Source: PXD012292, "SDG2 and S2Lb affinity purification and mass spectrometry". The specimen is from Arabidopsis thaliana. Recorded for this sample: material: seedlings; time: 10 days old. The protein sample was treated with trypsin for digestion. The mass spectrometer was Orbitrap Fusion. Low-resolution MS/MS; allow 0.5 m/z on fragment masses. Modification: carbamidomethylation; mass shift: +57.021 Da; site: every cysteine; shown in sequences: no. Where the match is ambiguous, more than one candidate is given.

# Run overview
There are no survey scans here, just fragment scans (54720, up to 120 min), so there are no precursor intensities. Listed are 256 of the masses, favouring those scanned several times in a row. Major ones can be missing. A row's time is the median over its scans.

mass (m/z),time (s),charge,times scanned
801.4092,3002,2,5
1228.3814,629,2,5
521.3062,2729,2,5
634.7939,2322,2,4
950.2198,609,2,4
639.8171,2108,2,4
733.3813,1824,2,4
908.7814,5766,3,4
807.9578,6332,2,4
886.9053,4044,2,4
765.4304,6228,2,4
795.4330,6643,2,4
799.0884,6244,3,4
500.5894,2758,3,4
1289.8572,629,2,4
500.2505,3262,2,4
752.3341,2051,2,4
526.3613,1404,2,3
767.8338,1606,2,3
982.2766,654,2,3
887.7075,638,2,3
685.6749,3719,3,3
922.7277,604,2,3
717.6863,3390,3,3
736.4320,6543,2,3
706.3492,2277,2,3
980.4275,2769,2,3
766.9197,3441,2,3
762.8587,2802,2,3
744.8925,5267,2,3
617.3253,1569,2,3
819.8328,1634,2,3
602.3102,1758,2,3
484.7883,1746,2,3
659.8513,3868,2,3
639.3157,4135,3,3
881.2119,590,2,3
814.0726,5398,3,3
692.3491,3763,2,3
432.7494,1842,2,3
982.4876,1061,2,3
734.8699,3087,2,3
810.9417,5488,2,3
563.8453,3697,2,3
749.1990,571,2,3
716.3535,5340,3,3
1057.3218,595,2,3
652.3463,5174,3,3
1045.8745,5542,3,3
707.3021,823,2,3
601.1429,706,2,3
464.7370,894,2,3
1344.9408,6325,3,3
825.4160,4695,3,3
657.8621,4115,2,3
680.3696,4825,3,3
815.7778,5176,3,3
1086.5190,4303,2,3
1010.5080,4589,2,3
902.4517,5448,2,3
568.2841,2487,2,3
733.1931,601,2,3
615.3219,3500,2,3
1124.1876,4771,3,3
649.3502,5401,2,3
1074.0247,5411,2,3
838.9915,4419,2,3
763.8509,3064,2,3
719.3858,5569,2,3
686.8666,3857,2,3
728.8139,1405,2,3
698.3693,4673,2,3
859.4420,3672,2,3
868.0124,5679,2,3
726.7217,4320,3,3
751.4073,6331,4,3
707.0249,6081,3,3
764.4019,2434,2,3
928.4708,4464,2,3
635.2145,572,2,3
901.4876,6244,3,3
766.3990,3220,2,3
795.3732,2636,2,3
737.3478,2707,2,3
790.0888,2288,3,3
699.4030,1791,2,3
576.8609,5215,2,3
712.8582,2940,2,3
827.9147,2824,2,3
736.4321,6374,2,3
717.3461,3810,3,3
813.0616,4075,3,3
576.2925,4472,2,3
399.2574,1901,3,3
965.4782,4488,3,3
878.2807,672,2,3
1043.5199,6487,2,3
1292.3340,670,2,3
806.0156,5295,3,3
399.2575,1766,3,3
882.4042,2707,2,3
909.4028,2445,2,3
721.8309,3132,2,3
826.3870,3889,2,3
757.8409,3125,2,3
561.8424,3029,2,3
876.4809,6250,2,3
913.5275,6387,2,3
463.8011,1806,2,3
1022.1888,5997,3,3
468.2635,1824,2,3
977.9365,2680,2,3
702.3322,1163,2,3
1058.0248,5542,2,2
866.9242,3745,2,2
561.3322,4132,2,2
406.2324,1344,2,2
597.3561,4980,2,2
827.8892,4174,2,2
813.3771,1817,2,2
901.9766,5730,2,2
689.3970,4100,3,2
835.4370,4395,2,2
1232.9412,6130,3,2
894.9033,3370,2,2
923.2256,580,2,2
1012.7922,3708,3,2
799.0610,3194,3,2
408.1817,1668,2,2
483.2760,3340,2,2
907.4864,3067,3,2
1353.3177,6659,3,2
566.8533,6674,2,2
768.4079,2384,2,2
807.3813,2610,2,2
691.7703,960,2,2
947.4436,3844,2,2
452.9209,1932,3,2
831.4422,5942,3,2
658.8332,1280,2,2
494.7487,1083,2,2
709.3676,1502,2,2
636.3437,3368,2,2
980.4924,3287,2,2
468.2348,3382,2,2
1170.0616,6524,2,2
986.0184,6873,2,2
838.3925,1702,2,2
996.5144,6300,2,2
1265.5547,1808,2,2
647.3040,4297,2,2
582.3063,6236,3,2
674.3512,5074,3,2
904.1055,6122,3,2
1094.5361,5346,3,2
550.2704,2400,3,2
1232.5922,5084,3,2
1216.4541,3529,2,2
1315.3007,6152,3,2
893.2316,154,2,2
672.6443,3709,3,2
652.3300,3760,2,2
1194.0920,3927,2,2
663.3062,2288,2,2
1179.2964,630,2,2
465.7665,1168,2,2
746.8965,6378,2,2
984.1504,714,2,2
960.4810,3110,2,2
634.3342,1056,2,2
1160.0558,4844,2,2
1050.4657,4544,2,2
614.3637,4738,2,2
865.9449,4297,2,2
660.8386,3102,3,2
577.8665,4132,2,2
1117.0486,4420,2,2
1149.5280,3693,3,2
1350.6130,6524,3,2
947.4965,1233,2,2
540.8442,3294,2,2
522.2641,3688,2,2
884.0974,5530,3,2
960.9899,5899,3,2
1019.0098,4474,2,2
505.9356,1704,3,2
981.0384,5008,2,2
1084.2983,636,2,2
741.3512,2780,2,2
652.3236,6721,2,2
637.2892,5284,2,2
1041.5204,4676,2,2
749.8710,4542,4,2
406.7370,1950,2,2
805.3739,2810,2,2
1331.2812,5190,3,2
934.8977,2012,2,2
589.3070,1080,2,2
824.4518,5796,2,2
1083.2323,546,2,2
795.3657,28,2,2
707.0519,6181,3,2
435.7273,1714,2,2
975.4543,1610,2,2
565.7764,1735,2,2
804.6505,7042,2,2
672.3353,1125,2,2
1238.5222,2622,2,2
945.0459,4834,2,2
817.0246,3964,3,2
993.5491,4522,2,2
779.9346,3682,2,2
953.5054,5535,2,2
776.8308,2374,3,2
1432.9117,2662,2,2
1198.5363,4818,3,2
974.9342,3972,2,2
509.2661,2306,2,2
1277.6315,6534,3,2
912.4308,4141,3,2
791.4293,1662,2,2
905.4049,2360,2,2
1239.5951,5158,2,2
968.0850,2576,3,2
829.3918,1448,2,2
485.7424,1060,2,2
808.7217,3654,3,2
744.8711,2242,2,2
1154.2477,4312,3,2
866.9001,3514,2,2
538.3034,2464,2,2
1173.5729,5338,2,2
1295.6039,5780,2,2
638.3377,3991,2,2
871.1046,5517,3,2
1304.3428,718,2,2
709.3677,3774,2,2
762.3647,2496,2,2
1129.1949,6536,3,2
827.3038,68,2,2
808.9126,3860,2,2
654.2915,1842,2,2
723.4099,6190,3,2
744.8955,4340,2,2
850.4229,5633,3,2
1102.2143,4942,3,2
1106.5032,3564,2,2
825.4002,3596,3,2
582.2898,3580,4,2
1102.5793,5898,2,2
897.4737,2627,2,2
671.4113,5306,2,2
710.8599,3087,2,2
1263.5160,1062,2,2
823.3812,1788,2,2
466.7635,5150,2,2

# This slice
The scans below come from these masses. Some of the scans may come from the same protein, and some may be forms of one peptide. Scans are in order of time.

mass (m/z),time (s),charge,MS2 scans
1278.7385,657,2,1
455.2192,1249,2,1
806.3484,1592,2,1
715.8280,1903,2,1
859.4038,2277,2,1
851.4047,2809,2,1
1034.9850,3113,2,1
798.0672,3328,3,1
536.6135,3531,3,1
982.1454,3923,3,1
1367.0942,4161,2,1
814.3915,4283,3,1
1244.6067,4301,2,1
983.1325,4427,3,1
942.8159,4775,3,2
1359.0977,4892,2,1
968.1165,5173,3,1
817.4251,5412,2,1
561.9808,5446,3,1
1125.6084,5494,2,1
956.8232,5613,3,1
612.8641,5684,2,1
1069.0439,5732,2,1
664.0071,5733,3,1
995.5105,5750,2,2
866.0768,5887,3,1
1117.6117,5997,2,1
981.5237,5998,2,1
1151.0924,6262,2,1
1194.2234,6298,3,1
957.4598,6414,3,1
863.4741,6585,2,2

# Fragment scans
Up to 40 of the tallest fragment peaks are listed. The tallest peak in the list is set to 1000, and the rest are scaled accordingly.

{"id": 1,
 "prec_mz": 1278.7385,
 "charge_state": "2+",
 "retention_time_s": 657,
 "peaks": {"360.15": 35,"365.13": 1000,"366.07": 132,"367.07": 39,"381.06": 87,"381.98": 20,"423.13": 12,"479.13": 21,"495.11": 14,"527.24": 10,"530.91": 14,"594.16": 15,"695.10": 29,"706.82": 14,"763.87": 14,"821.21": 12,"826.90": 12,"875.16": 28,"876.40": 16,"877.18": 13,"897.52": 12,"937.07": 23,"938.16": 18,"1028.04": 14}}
Likeliest peptide: none found

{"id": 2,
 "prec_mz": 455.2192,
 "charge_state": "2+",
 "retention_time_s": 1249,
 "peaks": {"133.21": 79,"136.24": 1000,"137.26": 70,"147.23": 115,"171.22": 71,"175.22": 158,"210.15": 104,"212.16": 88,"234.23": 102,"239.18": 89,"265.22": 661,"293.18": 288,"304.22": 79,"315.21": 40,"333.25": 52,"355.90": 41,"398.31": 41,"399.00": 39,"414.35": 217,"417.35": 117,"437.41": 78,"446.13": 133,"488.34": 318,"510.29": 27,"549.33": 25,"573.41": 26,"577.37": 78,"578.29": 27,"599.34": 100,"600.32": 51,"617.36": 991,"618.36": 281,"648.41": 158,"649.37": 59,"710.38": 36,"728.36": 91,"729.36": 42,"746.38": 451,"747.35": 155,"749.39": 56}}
Likeliest peptide: YEEALER
Estimated confidence: confident, 98%
Annotated peaks: y1 at 175.22 | a2 at 265.22 | b2 at 293.18 | y2 at 304.22 | y3 at 417.35 | parent-H2O^2 at 446.13 | y4 at 488.34 | y5-H2O at 599.34 | y5 at 617.36 | y5 isotope at 618.36 | y6-H2O at 728.36 | y6 at 746.38 | y6 isotope at 747.35

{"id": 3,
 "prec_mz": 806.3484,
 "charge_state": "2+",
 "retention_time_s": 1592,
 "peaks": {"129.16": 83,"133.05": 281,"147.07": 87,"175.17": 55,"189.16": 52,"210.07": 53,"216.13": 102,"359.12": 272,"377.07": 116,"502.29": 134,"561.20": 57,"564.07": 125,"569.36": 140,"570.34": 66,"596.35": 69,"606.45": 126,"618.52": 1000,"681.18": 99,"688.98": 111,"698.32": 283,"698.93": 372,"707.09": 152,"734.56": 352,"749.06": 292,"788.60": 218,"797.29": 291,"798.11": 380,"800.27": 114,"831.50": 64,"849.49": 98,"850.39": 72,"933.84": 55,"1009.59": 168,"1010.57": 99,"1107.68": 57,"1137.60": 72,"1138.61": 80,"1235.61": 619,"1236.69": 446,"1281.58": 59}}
Likeliest peptide: DTCPECDGAGFVRK
Estimated confidence: confident, 99%
Annotated peaks: y1-H2O at 129.16 | y1 at 147.07 | a2 at 189.16 | b3-H2O at 359.12 | b3 at 377.07 | y5 at 606.45 | y11^2 at 618.52 | y12^2 at 698.32 | y7 at 734.56 | y13^2 at 749.06 | parent-H2O^2 at 797.29 | y8-H2O at 831.50 | y8 at 849.49 | y9 at 1009.59 | y9 isotope at 1010.57 | y10 at 1138.61 | y11 at 1235.61 | y11 isotope at 1236.69 | a12 at 1281.58

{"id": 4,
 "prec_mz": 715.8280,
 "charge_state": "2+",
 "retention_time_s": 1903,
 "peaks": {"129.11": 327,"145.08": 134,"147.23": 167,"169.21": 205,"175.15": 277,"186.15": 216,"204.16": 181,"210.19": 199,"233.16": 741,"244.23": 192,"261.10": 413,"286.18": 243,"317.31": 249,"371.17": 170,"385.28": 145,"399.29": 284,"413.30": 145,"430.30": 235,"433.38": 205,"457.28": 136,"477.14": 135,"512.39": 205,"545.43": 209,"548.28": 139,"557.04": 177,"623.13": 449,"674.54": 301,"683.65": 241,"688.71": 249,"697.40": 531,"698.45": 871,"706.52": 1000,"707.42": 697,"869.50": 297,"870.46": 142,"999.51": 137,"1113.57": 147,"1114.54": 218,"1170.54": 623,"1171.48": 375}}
Likeliest peptide: unidentified

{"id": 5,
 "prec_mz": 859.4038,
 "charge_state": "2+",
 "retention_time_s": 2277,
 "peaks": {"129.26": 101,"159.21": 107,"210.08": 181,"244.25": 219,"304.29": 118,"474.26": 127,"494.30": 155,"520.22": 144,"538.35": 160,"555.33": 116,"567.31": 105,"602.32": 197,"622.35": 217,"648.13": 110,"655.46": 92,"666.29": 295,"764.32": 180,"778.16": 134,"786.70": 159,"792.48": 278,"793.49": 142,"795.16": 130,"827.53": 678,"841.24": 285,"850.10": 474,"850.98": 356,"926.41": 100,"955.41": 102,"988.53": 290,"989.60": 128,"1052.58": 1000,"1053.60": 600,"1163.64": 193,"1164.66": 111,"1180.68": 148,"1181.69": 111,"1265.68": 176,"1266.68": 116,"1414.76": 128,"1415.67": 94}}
Likeliest peptide: VGMSM(diox)QPYGIQSM(ox)LK
Estimated confidence: doubtful, 25%
Runners-up: VGM(diox)SMQPYGIQSM(ox)LK [doubtful, 10%]
Annotated peaks, taking the likeliest candidate: a2 or y1-H2O at 129.26 | y4 at 494.30 | b5-H2O at 520.22 | b5 at 538.35 | y5 at 622.35 | b6-H2O at 648.13 | b6 at 666.29 | y7 at 792.48 | y7 isotope at 793.49 | parent-H2O^2 at 850.10 | b8 at 926.41 | y8 or a9 at 955.41 | y9 at 1052.58 | y9 isotope at 1053.60 | y10-NH3 at 1163.64 | y10-NH3 isotope at 1164.66 | y10 at 1180.68 | y10 isotope at 1181.69

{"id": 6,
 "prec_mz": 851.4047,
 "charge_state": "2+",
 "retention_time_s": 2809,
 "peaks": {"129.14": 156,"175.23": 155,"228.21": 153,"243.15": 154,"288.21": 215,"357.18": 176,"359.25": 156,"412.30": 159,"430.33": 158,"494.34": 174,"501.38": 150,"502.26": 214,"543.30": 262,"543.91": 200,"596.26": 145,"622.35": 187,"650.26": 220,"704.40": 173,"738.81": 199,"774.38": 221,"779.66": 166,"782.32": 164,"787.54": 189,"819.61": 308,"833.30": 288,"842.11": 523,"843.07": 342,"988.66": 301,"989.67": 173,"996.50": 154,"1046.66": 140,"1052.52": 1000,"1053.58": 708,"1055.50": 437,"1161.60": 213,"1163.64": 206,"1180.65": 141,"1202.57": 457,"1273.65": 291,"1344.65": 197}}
Likeliest peptide: VGMSM(ox)QPYGIQSM(ox)LK
Estimated confidence: fairly confident, 85%
Annotated peaks: a2 or y1-H2O at 129.14 | y2-NH3 at 243.15 | b3 at 288.21 | b4-H2O at 357.18 | y4 at 494.34 | y5 at 622.35 | b6 at 650.26 | y7-H2O at 774.38 | parent-H2O^2 at 842.11 | y9 at 1052.52 | y9 isotope at 1053.58 | y10-NH3 at 1163.64 | y10 at 1180.65

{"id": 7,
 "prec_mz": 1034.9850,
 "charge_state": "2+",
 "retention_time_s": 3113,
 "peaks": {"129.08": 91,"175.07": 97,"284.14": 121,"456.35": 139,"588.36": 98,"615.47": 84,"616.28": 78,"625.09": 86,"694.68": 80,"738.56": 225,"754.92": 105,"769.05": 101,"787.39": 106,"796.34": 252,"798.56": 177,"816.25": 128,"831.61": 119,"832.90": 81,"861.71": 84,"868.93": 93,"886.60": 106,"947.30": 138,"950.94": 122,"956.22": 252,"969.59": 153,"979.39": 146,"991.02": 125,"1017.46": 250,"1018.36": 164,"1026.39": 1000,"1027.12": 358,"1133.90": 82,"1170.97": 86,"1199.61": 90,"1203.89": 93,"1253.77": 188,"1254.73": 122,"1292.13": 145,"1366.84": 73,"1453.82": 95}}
Likeliest peptide: EYDAHSIYGFSETIATHK
Estimated confidence: confident, 99%
Annotated peaks: y1-H2O at 129.08 | y2 at 284.14 | y4 at 456.35 | a5 at 588.36 | y14^2 at 796.34 | b7-H2O or b14-H2O^2 at 798.56 | b7 at 816.25 | y15^2 at 831.61 | y8 at 886.60 | b8 at 979.39 | parent-H2O^2 at 1026.39 | y11 at 1253.77 | y11 isotope at 1254.73 | y12 at 1366.84 | y13 at 1453.82

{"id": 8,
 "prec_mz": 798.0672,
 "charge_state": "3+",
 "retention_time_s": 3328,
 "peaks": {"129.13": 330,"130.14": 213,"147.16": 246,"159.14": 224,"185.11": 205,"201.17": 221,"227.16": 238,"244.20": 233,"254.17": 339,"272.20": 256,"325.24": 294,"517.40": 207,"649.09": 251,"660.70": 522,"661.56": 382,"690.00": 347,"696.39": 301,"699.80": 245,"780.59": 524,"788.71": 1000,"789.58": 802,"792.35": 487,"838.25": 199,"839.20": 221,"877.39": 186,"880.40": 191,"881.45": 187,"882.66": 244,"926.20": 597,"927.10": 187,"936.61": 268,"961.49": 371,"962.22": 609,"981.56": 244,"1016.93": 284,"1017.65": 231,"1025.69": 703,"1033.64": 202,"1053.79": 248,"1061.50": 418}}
Likeliest peptide: not identified

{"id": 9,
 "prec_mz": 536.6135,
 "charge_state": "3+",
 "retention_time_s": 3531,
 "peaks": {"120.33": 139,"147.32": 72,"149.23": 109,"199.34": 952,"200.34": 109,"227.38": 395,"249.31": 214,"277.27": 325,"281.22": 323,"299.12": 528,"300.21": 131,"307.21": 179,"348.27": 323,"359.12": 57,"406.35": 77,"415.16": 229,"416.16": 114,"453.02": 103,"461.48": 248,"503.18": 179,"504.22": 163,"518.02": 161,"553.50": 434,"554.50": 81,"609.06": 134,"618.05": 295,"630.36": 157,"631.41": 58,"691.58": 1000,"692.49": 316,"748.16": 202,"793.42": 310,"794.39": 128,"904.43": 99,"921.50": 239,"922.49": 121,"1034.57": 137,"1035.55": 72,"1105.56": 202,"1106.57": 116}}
Likeliest peptide: LLFEALQYSHVCK
Estimated confidence: confident, 99%
Annotated peaks: immonium F at 120.33 | y1 at 147.32 | a2 at 199.34 | b2 at 227.38 | y2 at 307.21 | y3 at 406.35 | y7^2 or y11^3 at 461.48 | y8^2 at 518.02 | y9^2 at 553.50 | y10-H2O^2 at 609.06 | y10^2 at 618.05 | y5 at 630.36 | y5 isotope at 631.41 | y11^2 at 691.58 | y12^2 at 748.16 | y6 at 793.42 | y6 isotope at 794.39 | y7-NH3 at 904.43 | y7 at 921.50 | y7 isotope at 922.49 | y8 at 1034.57 | y8 isotope at 1035.55 | y9 at 1105.56 | y9 isotope at 1106.57

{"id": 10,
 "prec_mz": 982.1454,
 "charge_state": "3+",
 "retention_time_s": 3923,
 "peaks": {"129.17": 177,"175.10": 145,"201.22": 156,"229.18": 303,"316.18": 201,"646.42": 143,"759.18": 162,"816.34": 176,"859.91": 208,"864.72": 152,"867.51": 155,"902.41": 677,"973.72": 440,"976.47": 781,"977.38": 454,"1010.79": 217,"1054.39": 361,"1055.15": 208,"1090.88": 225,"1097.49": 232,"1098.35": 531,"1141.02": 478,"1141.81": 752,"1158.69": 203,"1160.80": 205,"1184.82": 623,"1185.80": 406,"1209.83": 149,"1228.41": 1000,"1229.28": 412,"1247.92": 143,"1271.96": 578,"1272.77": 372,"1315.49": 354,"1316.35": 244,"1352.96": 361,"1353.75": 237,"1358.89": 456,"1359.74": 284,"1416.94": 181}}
Likeliest peptide: IDSSSSSSSSDSTSLGIREPVYEVVEVK
Estimated confidence: fairly confident, 90%
Annotated peaks: y1-H2O at 129.17 | a2 at 201.22 | b2 at 229.18 | b3 at 316.18 | b7-H2O at 646.42 | y13^2 at 759.18 | parent-H2O^3 at 976.47 | y18^2 at 1010.79 | y19^2 at 1054.39 | y20^2 at 1097.49 | y21^2 at 1141.02 | y22^2 at 1184.82 | b13 or y23^2 at 1228.41 | y24^2 at 1271.96 | b14 or y25^2 at 1315.49 | y26^2 at 1358.89

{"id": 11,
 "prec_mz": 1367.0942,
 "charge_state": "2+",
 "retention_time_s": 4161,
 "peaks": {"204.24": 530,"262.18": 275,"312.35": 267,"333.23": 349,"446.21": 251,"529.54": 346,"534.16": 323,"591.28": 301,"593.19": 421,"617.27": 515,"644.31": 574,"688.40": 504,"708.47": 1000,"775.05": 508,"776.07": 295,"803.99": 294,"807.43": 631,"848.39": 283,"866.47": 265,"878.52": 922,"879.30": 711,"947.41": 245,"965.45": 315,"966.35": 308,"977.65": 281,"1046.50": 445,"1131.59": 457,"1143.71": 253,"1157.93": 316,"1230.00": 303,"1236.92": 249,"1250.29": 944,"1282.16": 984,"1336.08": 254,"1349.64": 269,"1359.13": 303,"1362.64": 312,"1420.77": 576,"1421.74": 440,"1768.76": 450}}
Likeliest peptide: TASCGGTACVNSFGDEQLAVDM(ox)LADK
Estimated confidence: fairly confident, 90%
Annotated peaks: y2 at 262.18 | y3 at 333.23 | y4 at 446.21 | b6 at 534.16 | y5 at 593.19 | b7-H2O at 617.27 | b8-H2O at 688.40 | y6 at 708.47 | y7 at 807.43 | b9-H2O at 848.39 | b9 at 866.47 | y8 at 878.52 | b10-H2O at 947.41 | b10 at 965.45 | y22^2 at 1157.93 | y13 at 1420.77 | y13 isotope at 1421.74 | y16 at 1768.76

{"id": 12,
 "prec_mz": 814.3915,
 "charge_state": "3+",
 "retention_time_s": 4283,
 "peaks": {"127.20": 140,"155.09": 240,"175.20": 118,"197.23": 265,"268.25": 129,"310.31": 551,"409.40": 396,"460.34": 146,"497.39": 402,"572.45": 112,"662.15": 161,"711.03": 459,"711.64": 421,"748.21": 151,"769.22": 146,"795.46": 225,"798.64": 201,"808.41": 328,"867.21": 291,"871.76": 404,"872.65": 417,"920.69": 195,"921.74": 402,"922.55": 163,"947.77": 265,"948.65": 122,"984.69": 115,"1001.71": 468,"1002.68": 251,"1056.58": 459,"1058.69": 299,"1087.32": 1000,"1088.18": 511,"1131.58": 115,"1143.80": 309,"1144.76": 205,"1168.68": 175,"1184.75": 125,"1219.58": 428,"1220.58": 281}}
Likeliest peptide: GPLGNCVFTGDYDREALDATLR picked at isotope +1
Estimated confidence: confident, 99%
Annotated peaks: a2 at 127.20 | b2 at 155.09 | y1 at 175.20 | b3 at 268.25 | y4 at 460.34 | y11^2 or y17-H2O^3 at 662.15 | y13^2 at 748.21 | y21^3 at 795.46 | y14^2 at 798.64 | parent-H2O^3 at 808.41 | y15^2 at 871.76 | y16^2 at 921.74 | y17^2 at 1001.71 | y18^2 at 1058.69 | y19^2 at 1087.32 | y20^2 at 1143.80

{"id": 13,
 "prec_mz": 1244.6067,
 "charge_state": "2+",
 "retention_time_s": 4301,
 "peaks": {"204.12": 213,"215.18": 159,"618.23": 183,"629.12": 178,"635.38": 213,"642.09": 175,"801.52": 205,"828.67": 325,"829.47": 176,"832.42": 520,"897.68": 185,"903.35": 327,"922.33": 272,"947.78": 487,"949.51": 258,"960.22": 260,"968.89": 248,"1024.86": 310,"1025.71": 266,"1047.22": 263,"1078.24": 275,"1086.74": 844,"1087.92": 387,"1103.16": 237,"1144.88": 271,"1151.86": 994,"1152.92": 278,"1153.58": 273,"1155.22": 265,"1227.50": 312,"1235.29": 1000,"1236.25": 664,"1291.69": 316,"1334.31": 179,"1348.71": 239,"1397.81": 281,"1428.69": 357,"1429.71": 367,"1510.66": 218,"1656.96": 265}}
Likeliest peptide: VSNMTIWGNHSTTQVPDFLNAR
Estimated confidence: fairly confident, 90%
Annotated peaks: a6 at 618.23 | y7 or b7 at 832.42 | y16^2 at 922.33 | y20^2 at 1151.86 | b11 at 1227.50 | parent-H2O^2 at 1235.29 | y12 at 1348.71 | b13 at 1429.71 | y15 or b15 at 1656.96

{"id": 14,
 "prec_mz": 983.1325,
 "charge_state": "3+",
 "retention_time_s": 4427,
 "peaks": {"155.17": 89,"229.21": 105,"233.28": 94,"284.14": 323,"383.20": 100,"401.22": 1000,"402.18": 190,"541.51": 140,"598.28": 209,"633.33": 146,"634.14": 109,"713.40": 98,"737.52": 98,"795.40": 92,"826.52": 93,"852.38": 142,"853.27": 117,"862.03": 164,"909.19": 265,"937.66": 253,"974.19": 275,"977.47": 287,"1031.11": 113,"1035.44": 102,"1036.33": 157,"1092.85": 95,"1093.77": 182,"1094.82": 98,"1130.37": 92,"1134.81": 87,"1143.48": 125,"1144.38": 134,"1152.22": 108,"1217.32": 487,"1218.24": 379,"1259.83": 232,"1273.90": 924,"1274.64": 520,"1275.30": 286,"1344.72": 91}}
Likeliest peptide: RCVAHLTGEGIAYCDLGPVDTM(ox)LPGEV picked at isotope +1
Estimated confidence: fairly confident, 90%
Annotated peaks: y2-H2O at 229.21 | y4-H2O at 383.20 | y4 at 401.22 | y4 isotope at 402.18 | b10^2 at 541.51 | b11^2 at 598.28 | b12^2 at 633.33 | b6 at 737.52 | b15^2 at 852.38 | b16^2 at 909.19 | b17^2 at 937.66 | b19^2 at 1035.44 | b20^2 at 1092.85 | y11 at 1130.37 | b21-H2O^2 at 1134.81 | b21^2 at 1143.48 | b22^2 at 1217.32 | b23^2 at 1273.90

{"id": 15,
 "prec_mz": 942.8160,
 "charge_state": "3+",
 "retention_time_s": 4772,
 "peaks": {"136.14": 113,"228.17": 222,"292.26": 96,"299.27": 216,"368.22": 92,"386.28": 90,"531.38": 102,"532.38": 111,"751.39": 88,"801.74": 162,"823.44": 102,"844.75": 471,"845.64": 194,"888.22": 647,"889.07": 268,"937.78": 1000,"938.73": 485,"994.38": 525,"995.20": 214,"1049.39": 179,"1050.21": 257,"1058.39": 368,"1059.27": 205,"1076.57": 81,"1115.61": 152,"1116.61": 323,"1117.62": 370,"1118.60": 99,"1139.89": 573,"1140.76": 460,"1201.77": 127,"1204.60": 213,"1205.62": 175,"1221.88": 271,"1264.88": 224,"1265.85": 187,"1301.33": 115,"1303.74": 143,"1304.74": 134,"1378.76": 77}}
Likeliest peptide: LNASYYQIVSPSTVVGAEISHNFTTK
Estimated confidence: fairly confident, 90%
Annotated peaks: immonium Y at 136.14 | b2 at 228.17 | b3 at 299.27 | b4-H2O at 368.22 | b4 at 386.28 | b5-H2O or y15^3 at 531.38 | b5-NH3 at 532.38 | b7-NH3 at 823.44 | y16^2 at 844.75 | y17^2 at 888.22 | y18^2 at 937.78 | y19^2 at 994.38 | y20-H2O^2 at 1049.39 | y20^2 at 1058.39 | y9 at 1076.57 | y21^2 at 1139.89 | y11 at 1204.60 | y11 isotope at 1205.62 | y23^2 at 1264.88 | y12 at 1303.74 | y12 isotope at 1304.74

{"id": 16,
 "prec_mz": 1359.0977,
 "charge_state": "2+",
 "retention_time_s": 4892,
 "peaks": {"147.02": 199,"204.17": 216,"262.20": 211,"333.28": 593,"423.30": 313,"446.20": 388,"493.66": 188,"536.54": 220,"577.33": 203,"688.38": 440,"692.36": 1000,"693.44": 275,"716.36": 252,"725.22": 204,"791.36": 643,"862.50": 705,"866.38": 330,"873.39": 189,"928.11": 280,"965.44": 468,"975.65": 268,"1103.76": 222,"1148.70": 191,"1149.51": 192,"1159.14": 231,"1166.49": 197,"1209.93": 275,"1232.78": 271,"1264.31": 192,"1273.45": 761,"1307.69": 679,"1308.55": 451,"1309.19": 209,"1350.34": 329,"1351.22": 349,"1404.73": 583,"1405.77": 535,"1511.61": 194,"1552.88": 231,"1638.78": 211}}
Relative to scan 11, the neutral mass is about 15.99 Da lighter. Shared peaks include that scan's b9, b10, y2, y3 and y4. Moved by the same mass: scan 11's y5 to 577.33, y6 to 692.36, y7 to 791.36, y8 to 862.50, y13 to 1404.73.
Likeliest peptide: TASCGGTACVNSFGDEQLAVDMLADK
Estimated confidence: confident, 99%
Annotated peaks: y1 at 147.02 | y2 at 262.20 | y3 at 333.28 | y4 at 446.20 | y5 at 577.33 | b8-H2O at 688.38 | y6 at 692.36 | y6 isotope at 693.44 | y7 at 791.36 | y8 at 862.50 | b9 at 866.38 | b10 at 965.44 | y9 at 975.65 | y10 at 1103.76 | b12-NH3 at 1149.51 | b12 at 1166.49 | y11 at 1232.78 | y24-H2O^2 at 1264.31 | y24^2 at 1273.45 | parent-H2O^2 at 1350.34 | y13 at 1404.73 | y13 isotope at 1405.77 | y15 at 1638.78

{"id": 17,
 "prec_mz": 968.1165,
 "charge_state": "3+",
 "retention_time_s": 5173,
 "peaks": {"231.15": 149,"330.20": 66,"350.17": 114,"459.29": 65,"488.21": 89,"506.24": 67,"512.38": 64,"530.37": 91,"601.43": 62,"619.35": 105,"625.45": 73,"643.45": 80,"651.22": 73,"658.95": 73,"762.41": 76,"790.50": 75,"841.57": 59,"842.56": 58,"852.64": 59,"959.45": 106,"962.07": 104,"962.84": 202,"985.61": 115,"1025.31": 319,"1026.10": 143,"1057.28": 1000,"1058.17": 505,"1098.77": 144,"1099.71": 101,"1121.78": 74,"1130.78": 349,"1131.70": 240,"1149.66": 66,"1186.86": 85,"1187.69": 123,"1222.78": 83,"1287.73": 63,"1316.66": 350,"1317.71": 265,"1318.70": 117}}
Likeliest peptide: TEVEALFPPGSWYHM(ox)FDM(ox)TQAVVSK
Estimated confidence: doubtful, 20%
Runners-up: TEVEALFPPGSW(ox)YHM(ox)FDMTQAVVSK [doubtful, 5%]; TEVEALFPPGSW(ox)YHMFDM(ox)TQAVVSK [doubtful, 5%]
Annotated peaks, taking the likeliest candidate: b2 at 231.15 | b3 at 330.20 | b4 at 459.29 | b5-H2O at 512.38 | b5 at 530.37 | b6-H2O at 625.45 | b6 at 643.45 | a7 at 762.41 | b7 at 790.50 | y18^2 at 1057.28 | y19-H2O^2 at 1121.78 | y19^2 at 1130.78 | y20^2 at 1186.86 | y21^2 at 1222.78

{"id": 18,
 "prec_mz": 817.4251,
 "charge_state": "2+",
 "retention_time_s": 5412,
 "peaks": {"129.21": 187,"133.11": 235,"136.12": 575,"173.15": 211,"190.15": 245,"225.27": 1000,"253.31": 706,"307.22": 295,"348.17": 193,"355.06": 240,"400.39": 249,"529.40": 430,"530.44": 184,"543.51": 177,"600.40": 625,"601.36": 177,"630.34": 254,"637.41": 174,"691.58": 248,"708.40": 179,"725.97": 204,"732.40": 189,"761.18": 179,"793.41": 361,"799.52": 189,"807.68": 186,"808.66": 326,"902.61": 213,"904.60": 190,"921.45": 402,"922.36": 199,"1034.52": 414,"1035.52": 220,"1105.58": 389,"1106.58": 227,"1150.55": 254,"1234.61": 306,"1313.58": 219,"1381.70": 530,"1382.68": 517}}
Relative to scan 9, this peptide measures about 26.02 Da heavier. The peaks in common include scan 9's y2, y5, y6, y7, y8, y9 and y11^2. Shifted by that mass: that scan's b2 to 253.31.
Likeliest peptide: (+26)-LLFEALQYSHVCK
Estimated confidence: leaning, 80%
Annotated peaks: y1-H2O at 129.21 | immonium Y at 136.12 | a2 at 225.27 | b2 at 253.31 | y2 at 307.22 | b3 at 400.39 | b4 at 529.40 | b4 isotope at 530.44 | y4 at 543.51 | b5 at 600.40 | b5 isotope at 601.36 | y5 at 630.34 | y11^2 at 691.58 | y6 at 793.41 | parent-H2O^2 at 808.66 | y7 at 921.45 | y7 isotope at 922.36 | y8 at 1034.52 | y8 isotope at 1035.52 | y9 at 1105.58 | y9 isotope at 1106.58 | y10 at 1234.61 | y11 at 1381.70 | y11 isotope at 1382.68

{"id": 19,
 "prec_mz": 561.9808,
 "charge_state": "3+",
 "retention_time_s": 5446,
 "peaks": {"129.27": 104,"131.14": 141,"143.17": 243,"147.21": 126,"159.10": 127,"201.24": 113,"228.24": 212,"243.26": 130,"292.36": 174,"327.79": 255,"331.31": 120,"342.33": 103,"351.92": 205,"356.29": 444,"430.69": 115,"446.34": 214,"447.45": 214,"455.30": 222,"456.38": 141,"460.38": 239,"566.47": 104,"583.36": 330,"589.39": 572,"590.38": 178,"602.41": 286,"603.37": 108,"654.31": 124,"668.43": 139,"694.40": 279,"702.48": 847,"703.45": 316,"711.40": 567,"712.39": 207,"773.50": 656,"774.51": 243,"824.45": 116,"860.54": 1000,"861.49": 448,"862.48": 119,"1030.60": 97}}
Likeliest peptide: LNQVQAGLSALEEALK
Estimated confidence: confident, 99%
Annotated peaks: y1 at 147.21 | b2 at 228.24 | y2-NH3 at 243.26 | b5^2 at 292.36 | b6^2 at 327.79 | y3 at 331.31 | y6^2 at 351.92 | b3 at 356.29 | y8^2 at 430.69 | b4 at 455.30 | y4 at 460.38 | b5 at 583.36 | y5 at 589.39 | y5 isotope at 590.38 | b6 at 654.31 | b13-H2O^2 at 668.43 | b7-NH3 at 694.40 | y6 at 702.48 | y6 isotope at 703.45 | b7 at 711.40 | b7 isotope at 712.39 | y7 at 773.50 | y7 isotope at 774.51 | b8 at 824.45 | y8 at 860.54 | y8 isotope at 861.49 | y10 at 1030.60

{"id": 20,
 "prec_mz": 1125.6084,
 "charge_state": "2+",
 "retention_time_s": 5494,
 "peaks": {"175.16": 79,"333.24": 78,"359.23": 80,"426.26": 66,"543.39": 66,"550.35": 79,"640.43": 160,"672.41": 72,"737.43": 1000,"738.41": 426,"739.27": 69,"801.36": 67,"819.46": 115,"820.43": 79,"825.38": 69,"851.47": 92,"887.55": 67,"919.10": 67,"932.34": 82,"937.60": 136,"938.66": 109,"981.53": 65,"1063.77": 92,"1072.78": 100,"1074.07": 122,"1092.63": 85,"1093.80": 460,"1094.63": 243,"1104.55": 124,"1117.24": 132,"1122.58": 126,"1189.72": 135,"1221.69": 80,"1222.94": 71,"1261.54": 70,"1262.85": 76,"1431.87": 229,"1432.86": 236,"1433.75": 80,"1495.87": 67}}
Likeliest peptide: AALTSLDM(ox)PLQGVSLPPPLADK
Estimated confidence: fairly confident, 90%
Annotated peaks: y3 at 333.24 | b5-H2O at 426.26 | y5 at 543.39 | y6 at 640.43 | b7 at 672.41 | y7 at 737.43 | y7 isotope at 738.41 | b8-H2O at 801.36 | b8 at 819.46 | y9 at 937.60 | y11 at 1093.80 | y11 isotope at 1094.63 | y12 at 1221.69 | y14 at 1431.87 | y14 isotope at 1432.86 | b15-H2O at 1495.87

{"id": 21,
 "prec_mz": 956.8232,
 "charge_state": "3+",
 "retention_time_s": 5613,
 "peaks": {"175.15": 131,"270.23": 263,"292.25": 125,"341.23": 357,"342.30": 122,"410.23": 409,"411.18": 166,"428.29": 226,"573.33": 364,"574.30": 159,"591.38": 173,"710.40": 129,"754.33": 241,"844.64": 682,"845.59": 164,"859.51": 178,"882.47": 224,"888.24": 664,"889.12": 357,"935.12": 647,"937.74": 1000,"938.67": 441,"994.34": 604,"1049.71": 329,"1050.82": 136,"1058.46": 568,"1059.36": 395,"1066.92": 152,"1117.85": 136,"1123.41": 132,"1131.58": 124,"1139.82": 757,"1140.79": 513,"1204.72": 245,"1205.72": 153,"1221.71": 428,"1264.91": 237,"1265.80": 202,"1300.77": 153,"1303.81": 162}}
Compared with scan 15, this peptide measures about 42.02 Da heavier. Shared peaks include scan 15's y12, y16^2, y17^2, y18^2, y19^2, y20^2, y21^2 and y23^2. Shifted by that mass: scan 15's b2 to 270.23, b3 to 341.23, b4 to 428.29.
Likeliest peptide: (ac)-LNASYYQIVSPSTVVGAEISHNFTTK
Estimated confidence: fairly confident, 90%
Annotated peaks: y3^2 at 175.15 | b2 at 270.23 | b3 at 341.23 | b4-H2O at 410.23 | b4 at 428.29 | b5-H2O at 573.33 | b5 at 591.38 | b6 at 754.33 | y16^2 at 844.64 | b7 at 882.47 | y17^2 at 888.24 | y18^2 at 937.74 | y19^2 at 994.34 | y20^2 at 1058.46 | y21^2 at 1139.82 | y11 at 1204.72 | y11 isotope at 1205.72 | y23^2 at 1264.91 | y12 at 1303.81

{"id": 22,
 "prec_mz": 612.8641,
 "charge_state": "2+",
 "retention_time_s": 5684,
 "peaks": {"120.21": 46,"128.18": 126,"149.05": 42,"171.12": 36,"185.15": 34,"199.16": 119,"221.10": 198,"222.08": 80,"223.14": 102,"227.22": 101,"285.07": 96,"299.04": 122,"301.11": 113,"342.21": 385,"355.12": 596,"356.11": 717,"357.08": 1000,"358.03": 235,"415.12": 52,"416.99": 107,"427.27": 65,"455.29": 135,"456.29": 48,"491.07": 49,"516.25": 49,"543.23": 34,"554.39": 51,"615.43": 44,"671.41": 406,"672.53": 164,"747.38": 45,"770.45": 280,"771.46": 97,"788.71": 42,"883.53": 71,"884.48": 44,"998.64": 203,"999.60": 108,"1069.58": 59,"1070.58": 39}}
Likeliest peptide: (ac)-LADLVGVTLGPK
Estimated confidence: fairly confident, 85%
Annotated peaks: a1 at 128.18 | a2 at 199.16 | b2 at 227.22 | y3 at 301.11 | b3 at 342.21 | a4 at 427.27 | b4 at 455.29 | b4 isotope at 456.29 | b5 at 554.39 | y7 at 671.41 | y7 isotope at 672.53 | y8 at 770.45 | y8 isotope at 771.46 | y9 at 883.53 | y9 isotope at 884.48 | y10 at 998.64 | y10 isotope at 999.60 | y11 at 1069.58 | y11 isotope at 1070.58

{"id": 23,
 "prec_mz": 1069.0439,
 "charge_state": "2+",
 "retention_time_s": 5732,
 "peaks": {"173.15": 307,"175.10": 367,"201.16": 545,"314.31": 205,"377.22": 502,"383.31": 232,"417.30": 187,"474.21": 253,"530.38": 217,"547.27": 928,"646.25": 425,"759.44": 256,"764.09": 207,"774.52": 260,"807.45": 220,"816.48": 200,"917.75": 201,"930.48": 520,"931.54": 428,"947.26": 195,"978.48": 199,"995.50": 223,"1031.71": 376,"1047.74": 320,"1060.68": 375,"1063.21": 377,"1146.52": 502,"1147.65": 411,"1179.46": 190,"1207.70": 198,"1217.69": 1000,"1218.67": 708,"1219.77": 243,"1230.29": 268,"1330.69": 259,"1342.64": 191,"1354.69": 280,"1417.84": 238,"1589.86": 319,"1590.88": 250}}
Likeliest peptide: SIISFGDSIADTGNLVGLSDR
Estimated confidence: confident, 99%
Annotated peaks: a2 at 173.15 | y1 at 175.10 | b2 at 201.16 | b3 at 314.31 | y3 at 377.22 | b4-H2O at 383.31 | b5-H2O at 530.38 | y5 at 547.27 | y6 at 646.25 | y7 at 759.44 | b8 at 807.45 | y9 at 930.48 | y10 at 1031.71 | y11 at 1146.52 | y11 isotope at 1147.65 | b12 at 1207.70 | y12 at 1217.69 | y12 isotope at 1218.67 | y13 at 1330.69 | y14 at 1417.84 | y16 at 1589.86

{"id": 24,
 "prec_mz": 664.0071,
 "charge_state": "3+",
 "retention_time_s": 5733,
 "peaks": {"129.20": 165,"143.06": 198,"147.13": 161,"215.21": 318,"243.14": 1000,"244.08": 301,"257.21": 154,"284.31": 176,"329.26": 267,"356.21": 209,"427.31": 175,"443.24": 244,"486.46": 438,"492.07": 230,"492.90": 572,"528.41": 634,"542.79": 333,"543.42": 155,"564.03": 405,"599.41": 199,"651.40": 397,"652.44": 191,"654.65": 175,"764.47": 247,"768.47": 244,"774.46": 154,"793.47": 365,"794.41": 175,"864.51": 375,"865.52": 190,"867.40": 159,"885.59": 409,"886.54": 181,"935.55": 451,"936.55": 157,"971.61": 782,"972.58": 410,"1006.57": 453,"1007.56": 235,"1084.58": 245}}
Likeliest peptide: (ac)-LTGITGGDQVAAAMGIYGPR
Estimated confidence: tentative, 55%
Annotated peaks: b2^2 at 129.20 | b2 at 257.21 | y3 at 329.26 | b4 at 427.31 | b9^2 at 443.24 | b10^2 at 492.90 | b5 or b11^2 at 528.41 | b12^2 at 564.03 | b13^2 at 599.41 | y7 at 793.47 | y7 isotope at 794.41 | y8 at 864.51 | y8 isotope at 865.52 | y18^2 or b9-H2O at 867.40 | b9 at 885.59 | b9 isotope at 886.54 | y9 at 935.55 | y9 isotope at 936.55 | y10 at 1006.57 | y10 isotope at 1007.56

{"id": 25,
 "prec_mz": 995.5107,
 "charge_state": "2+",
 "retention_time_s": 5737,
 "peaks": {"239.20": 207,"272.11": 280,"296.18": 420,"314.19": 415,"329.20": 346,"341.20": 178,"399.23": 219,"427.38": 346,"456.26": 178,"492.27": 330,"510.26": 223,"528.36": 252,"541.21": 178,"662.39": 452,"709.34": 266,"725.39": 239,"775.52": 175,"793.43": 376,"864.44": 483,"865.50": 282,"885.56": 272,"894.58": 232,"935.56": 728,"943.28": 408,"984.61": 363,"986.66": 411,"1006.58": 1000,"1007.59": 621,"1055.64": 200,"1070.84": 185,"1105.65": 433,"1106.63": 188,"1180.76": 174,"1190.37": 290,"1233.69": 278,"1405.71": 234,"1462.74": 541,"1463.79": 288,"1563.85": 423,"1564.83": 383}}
Likeliest peptide: (ac)-LTGITGGDQVAAAMGIYGPR
Estimated confidence: leaning, 80%
Annotated peaks: b2-H2O at 239.20 | y2 at 272.11 | b3-H2O at 296.18 | b3 at 314.19 | y3 at 329.20 | a4 at 399.23 | b4 at 427.38 | y4 at 492.27 | b5-H2O at 510.26 | b5 at 528.36 | y6 at 662.39 | y7-H2O at 775.52 | y7 at 793.43 | y8 at 864.44 | y8 isotope at 865.50 | b9 at 885.56 | y9 at 935.56 | b10 at 984.61 | parent-H2O^2 at 986.66 | y10 at 1006.58 | y10 isotope at 1007.59 | b11 at 1055.64 | y11 at 1105.65 | y11 isotope at 1106.63 | b13-NH3 at 1180.76 | y12 at 1233.69 | y14 at 1405.71 | y15 at 1462.74 | y15 isotope at 1463.79 | y16 at 1563.85 | y16 isotope at 1564.83

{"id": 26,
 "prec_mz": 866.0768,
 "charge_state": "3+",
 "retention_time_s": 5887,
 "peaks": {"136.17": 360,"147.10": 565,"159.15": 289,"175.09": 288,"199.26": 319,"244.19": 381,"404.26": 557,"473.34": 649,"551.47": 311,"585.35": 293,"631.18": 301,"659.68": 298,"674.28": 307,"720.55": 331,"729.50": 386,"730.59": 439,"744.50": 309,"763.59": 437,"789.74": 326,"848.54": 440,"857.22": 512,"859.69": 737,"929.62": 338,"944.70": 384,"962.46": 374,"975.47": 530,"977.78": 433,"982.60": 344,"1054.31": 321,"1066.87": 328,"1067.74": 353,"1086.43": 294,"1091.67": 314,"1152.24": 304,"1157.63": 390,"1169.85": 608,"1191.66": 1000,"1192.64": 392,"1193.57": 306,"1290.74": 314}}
Likeliest peptide: Q(deam)FGQEEIICSLVTDACIQVCPK
Estimated confidence: tentative, 55%
Runners-up: QFGQ(deam)EEIICSLVTDACIQVCPK [doubtful, 35%]
Annotated peaks, taking the likeliest candidate: y1 at 147.10 | y2 at 244.19 | y3 at 404.26 | y6 at 744.50 | y8 at 975.47 | y10 at 1191.66 | y10 isotope at 1192.64 | y11 at 1290.74

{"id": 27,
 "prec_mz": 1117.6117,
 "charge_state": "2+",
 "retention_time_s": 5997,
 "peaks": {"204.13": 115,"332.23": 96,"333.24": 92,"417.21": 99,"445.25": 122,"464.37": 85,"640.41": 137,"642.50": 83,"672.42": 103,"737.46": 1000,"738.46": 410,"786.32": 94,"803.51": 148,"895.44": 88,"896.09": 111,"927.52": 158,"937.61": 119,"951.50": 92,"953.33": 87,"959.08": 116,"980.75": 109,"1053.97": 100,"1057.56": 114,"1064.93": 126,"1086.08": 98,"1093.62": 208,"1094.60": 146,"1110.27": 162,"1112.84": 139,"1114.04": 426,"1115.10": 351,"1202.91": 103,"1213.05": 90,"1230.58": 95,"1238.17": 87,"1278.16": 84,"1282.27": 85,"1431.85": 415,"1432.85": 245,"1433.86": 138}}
Against scan 20, this peptide measures about 15.99 Da lighter. Recurring here: that scan's b7, y3, y6, y7, y9, y11 and y14. Moved by the same mass: that scan's b8 to 803.51.
Likeliest peptide: AALTSLDMPLQGVSLPPPLADK
Estimated confidence: fairly confident, 90%
Annotated peaks: y3 at 333.24 | y6 at 640.41 | b7 at 672.42 | y7 at 737.46 | y7 isotope at 738.46 | b8 at 803.51 | y17^2 at 896.09 | y9 at 937.61 | y11 at 1093.62 | y11 isotope at 1094.60 | y14 at 1431.85 | y14 isotope at 1432.85

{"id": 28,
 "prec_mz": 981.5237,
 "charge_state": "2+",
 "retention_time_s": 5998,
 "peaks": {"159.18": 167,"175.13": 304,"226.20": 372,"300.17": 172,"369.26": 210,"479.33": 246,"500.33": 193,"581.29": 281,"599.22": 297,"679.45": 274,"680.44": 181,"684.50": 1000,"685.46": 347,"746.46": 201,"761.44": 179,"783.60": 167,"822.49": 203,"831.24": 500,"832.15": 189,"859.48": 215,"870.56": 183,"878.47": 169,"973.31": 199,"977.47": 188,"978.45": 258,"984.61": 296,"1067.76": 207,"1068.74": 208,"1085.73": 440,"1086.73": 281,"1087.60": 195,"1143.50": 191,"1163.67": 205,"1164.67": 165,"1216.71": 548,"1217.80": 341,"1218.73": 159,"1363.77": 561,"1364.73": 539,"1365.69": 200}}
Likeliest peptide: SVDPSLFMTNSVPSLLVR
Estimated confidence: confident, 99%
Annotated peaks: a2 at 159.18 | y1 at 175.13 | y3-H2O at 369.26 | y4 at 500.33 | b6-H2O at 581.29 | b6 at 599.22 | y6 at 684.50 | y6 isotope at 685.46 | b7 at 746.46 | y7 at 783.60 | y15^2 at 831.24 | b8-H2O at 859.48 | y8 at 870.56 | b9 at 978.45 | y9 at 984.61 | y10 at 1085.73 | y10 isotope at 1086.73 | y11 at 1216.71 | y11 isotope at 1217.80 | y12 at 1363.77 | y12 isotope at 1364.73

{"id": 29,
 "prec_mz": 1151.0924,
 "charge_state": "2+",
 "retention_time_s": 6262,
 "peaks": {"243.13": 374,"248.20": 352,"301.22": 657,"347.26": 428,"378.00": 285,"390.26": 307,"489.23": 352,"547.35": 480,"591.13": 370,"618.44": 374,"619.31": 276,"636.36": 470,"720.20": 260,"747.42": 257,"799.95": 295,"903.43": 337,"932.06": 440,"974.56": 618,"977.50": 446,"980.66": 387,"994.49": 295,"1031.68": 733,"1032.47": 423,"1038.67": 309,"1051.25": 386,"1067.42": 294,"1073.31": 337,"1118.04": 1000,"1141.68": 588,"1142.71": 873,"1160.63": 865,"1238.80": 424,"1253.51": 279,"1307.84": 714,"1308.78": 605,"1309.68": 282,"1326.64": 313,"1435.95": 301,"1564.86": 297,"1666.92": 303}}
Likeliest peptide: VFNQFTEQFSVNELASLVTK
Estimated confidence: confident, 99%
Annotated peaks: y2 at 248.20 | y3 at 347.26 | b4 at 489.23 | y5 at 547.35 | y6 at 618.44 | b5 at 636.36 | b6-NH3 at 720.20 | y9 at 974.56 | b8-NH3 at 977.50 | b8 at 994.49 | y11 at 1160.63 | y12 at 1307.84 | y12 isotope at 1308.78 | y13 at 1435.95 | y14 at 1564.86

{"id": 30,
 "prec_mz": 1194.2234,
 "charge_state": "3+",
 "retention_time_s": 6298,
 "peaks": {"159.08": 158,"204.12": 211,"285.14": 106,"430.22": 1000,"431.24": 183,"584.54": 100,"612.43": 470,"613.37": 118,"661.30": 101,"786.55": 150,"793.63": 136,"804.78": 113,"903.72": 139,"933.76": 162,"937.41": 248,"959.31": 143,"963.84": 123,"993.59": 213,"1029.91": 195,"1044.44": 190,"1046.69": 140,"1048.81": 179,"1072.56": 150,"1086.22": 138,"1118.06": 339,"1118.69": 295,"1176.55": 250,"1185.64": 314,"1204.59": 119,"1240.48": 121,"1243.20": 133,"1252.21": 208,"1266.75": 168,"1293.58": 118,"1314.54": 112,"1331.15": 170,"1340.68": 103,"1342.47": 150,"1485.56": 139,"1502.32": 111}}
Likeliest peptide: FHDLVPIDGLWIDM(ox)NEVSNFCSGLCTIPEGK picked at isotope +1
Estimated confidence: leaning, 65%
Runners-up: FHDLVPIDGLWIDM(ox)N(deam)EVSNFCSGLCTIPEGK [doubtful, 10%]; FHDLVPIDGLWIDM(ox)NEVSN(deam)FCSGLCTIPEGK [doubtful, 10%]
Annotated peaks, taking the likeliest candidate: immonium W at 159.08 | y2 at 204.12 | b2 at 285.14 | y4 at 430.22 | y4 isotope at 431.24 | b5 at 612.43 | b5 isotope at 613.37 | b8 at 937.41 | y18^2 at 1029.91 | y10-NH3 at 1044.44 | y11-NH3 at 1204.59 | b11 or y22^2 at 1293.58

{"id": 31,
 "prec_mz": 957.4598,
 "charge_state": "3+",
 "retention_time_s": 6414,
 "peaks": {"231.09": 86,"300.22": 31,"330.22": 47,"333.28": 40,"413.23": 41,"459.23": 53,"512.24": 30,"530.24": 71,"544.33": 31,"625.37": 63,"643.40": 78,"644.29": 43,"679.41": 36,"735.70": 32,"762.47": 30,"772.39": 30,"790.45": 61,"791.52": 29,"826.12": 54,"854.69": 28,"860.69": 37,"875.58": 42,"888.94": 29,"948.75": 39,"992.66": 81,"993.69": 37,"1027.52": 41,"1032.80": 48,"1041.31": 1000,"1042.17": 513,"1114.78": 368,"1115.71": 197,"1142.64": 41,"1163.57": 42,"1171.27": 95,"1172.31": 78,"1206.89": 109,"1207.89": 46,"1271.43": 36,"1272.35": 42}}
Likeliest peptide: TEVEALFPPGSWYHMFDMTQAVVSK
Estimated confidence: fairly confident, 90%
Annotated peaks: b2 at 231.09 | b3 at 330.22 | y3 at 333.28 | b4 at 459.23 | b5-H2O at 512.24 | b5 at 530.24 | b6-H2O at 625.37 | b6 at 643.40 | b6 isotope at 644.29 | a7 at 762.47 | b7-H2O at 772.39 | b7 at 790.45 | b7 isotope at 791.52 | y17^2 at 992.66 | y18^2 at 1041.31 | y19^2 at 1114.78 | y20^2 at 1171.27 | y21^2 at 1206.89

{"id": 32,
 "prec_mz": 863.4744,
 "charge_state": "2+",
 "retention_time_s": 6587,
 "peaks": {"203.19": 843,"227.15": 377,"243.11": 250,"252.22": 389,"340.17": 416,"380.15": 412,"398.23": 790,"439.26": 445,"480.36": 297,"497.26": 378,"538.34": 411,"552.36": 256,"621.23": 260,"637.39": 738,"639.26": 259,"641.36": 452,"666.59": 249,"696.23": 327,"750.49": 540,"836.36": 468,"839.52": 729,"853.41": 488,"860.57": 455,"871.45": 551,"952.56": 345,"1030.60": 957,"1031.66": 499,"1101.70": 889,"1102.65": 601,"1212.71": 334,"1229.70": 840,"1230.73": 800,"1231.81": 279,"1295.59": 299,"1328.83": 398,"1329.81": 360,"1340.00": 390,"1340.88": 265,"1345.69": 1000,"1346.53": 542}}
Likeliest peptide: (ac)-LNQVQAGLSALEEALK
Estimated confidence: doubtful, 35%
Annotated peaks: y2-NH3 at 243.11 | b2-H2O at 252.22 | b3-H2O at 380.15 | b3 at 398.23 | b4-NH3 at 480.36 | b4 at 497.26 | y8 at 860.57 | y10 at 1030.60 | y10 isotope at 1031.66 | y11 at 1101.70 | y11 isotope at 1102.65 | y12 at 1229.70 | y12 isotope at 1230.73 | y13 at 1328.83 | y13 isotope at 1329.81

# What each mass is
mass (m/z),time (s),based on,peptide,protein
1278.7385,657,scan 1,unlabelled,-
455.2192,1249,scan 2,YEEALER,MET1
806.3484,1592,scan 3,DTCPECDGAGFVRK,Transmembrane protein (A0A654FXJ4)
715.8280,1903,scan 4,unlabelled,-
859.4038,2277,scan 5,VGMSM(diox)QPYGIQSM(ox)LK (only a guess),"CCT8, if the peptide is right"
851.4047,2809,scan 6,VGMSM(ox)QPYGIQSM(ox)LK,CCT8
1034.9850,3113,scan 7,EYDAHSIYGFSETIATHK,XYL1
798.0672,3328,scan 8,unlabelled,-
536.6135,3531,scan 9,LLFEALQYSHVCK,At3g55800
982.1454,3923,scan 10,IDSSSSSSSSDSTSLGIREPVYEVVEVK,MRS2-11
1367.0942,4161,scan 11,TASCGGTACVNSFGDEQLAVDM(ox)LADK,At3g55800
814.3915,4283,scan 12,GPLGNCVFTGDYDREALDATLR picked at isotope +1,DHQS
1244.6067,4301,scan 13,VSNMTIWGNHSTTQVPDFLNAR,At5g58330
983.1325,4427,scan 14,RCVAHLTGEGIAYCDLGPVDTM(ox)LPGEV picked at isotope +1,At5g58330
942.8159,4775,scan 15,LNASYYQIVSPSTVVGAEISHNFTTK,VDAC3
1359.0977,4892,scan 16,TASCGGTACVNSFGDEQLAVDMLADK,At3g55800
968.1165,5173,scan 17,TEVEALFPPGSWYHM(ox)FDM(ox)TQAVVSK (only a guess),"XYL1, if the peptide is right"
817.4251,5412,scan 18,(+26)-LLFEALQYSHVCK (uncertain),"At3g55800, if the peptide is right"
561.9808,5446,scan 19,LNQVQAGLSALEEALK,MET1
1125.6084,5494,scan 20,AALTSLDM(ox)PLQGVSLPPPLADK,MPPalpha1
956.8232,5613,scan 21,(ac)-LNASYYQIVSPSTVVGAEISHNFTTK,VDAC3
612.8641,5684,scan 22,(ac)-LADLVGVTLGPK,CPN60B1 (or a close relative)
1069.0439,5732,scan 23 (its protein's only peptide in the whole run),SIISFGDSIADTGNLVGLSDR,At1g28600 (rests on one peptide)
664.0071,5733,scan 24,(ac)-LTGITGGDQVAAAMGIYGPR (uncertain),"At3g55800, if the peptide is right"
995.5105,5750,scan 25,(ac)-LTGITGGDQVAAAMGIYGPR (uncertain),"At3g55800, if the peptide is right"
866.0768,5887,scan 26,Q(deam)FGQEEIICSLVTDACIQVCPK (site uncertain),CCT8
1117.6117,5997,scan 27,AALTSLDMPLQGVSLPPPLADK,MPPalpha1
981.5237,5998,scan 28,SVDPSLFMTNSVPSLLVR,MRS2-11
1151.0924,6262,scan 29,VFNQFTEQFSVNELASLVTK,SQD1
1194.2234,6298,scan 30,FHDLVPIDGLWIDM(ox)NEVSNFCSGLCTIPEGK picked at isotope +1 (uncertain),XYL1
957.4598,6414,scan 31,TEVEALFPPGSWYHMFDMTQAVVSK,XYL1
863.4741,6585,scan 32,(ac)-LNQVQAGLSALEEALK (only a guess),"MET1, if the peptide is right"

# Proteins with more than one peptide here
- Scans 2 and 19: 2 peptides of Protein MET1, chloroplastic (MET1, Q94BS2). These scans cover residues 233-239 and 267-282 of its 335 residues. Scan 32 may belong here too.
- Scans 6 and 26: 2 peptides of T-complex protein 1 subunit theta (CCT8, Q94K05). These scans cover residues 2-16 and 174-195 of its 549 residues. Scan 5 may belong here too.
- Scans 7, 30 and 31: 3 peptides of Alpha-xylosidase 1 (XYL1, Q9S7Y7). These scans cover residues 428-458, 515-532 and 707-731 of its 915 residues. Scan 17 may belong here too.
- Scans 9, 11 and 16: 2 peptides of Sedoheptulose-1,7-bisphosphatase, chloroplastic (At3g55800, P46283). These scans cover residues 113-151 of its 393 residues. Scans 18, 24 and 25 may belong here too.
- Scans 10 and 28: 2 peptides of Magnesium transporter MRS2-11, chloroplastic (MRS2-11, Q058N4). These scans cover residues 109-136 and 164-181 of its 459 residues.
- Scans 13 and 14: 2 peptides of Malate dehydrogenase [NADP], chloroplastic (At5g58330, Q8H1E2). These scans cover residues 273-294 and 417-443 of its 443 residues.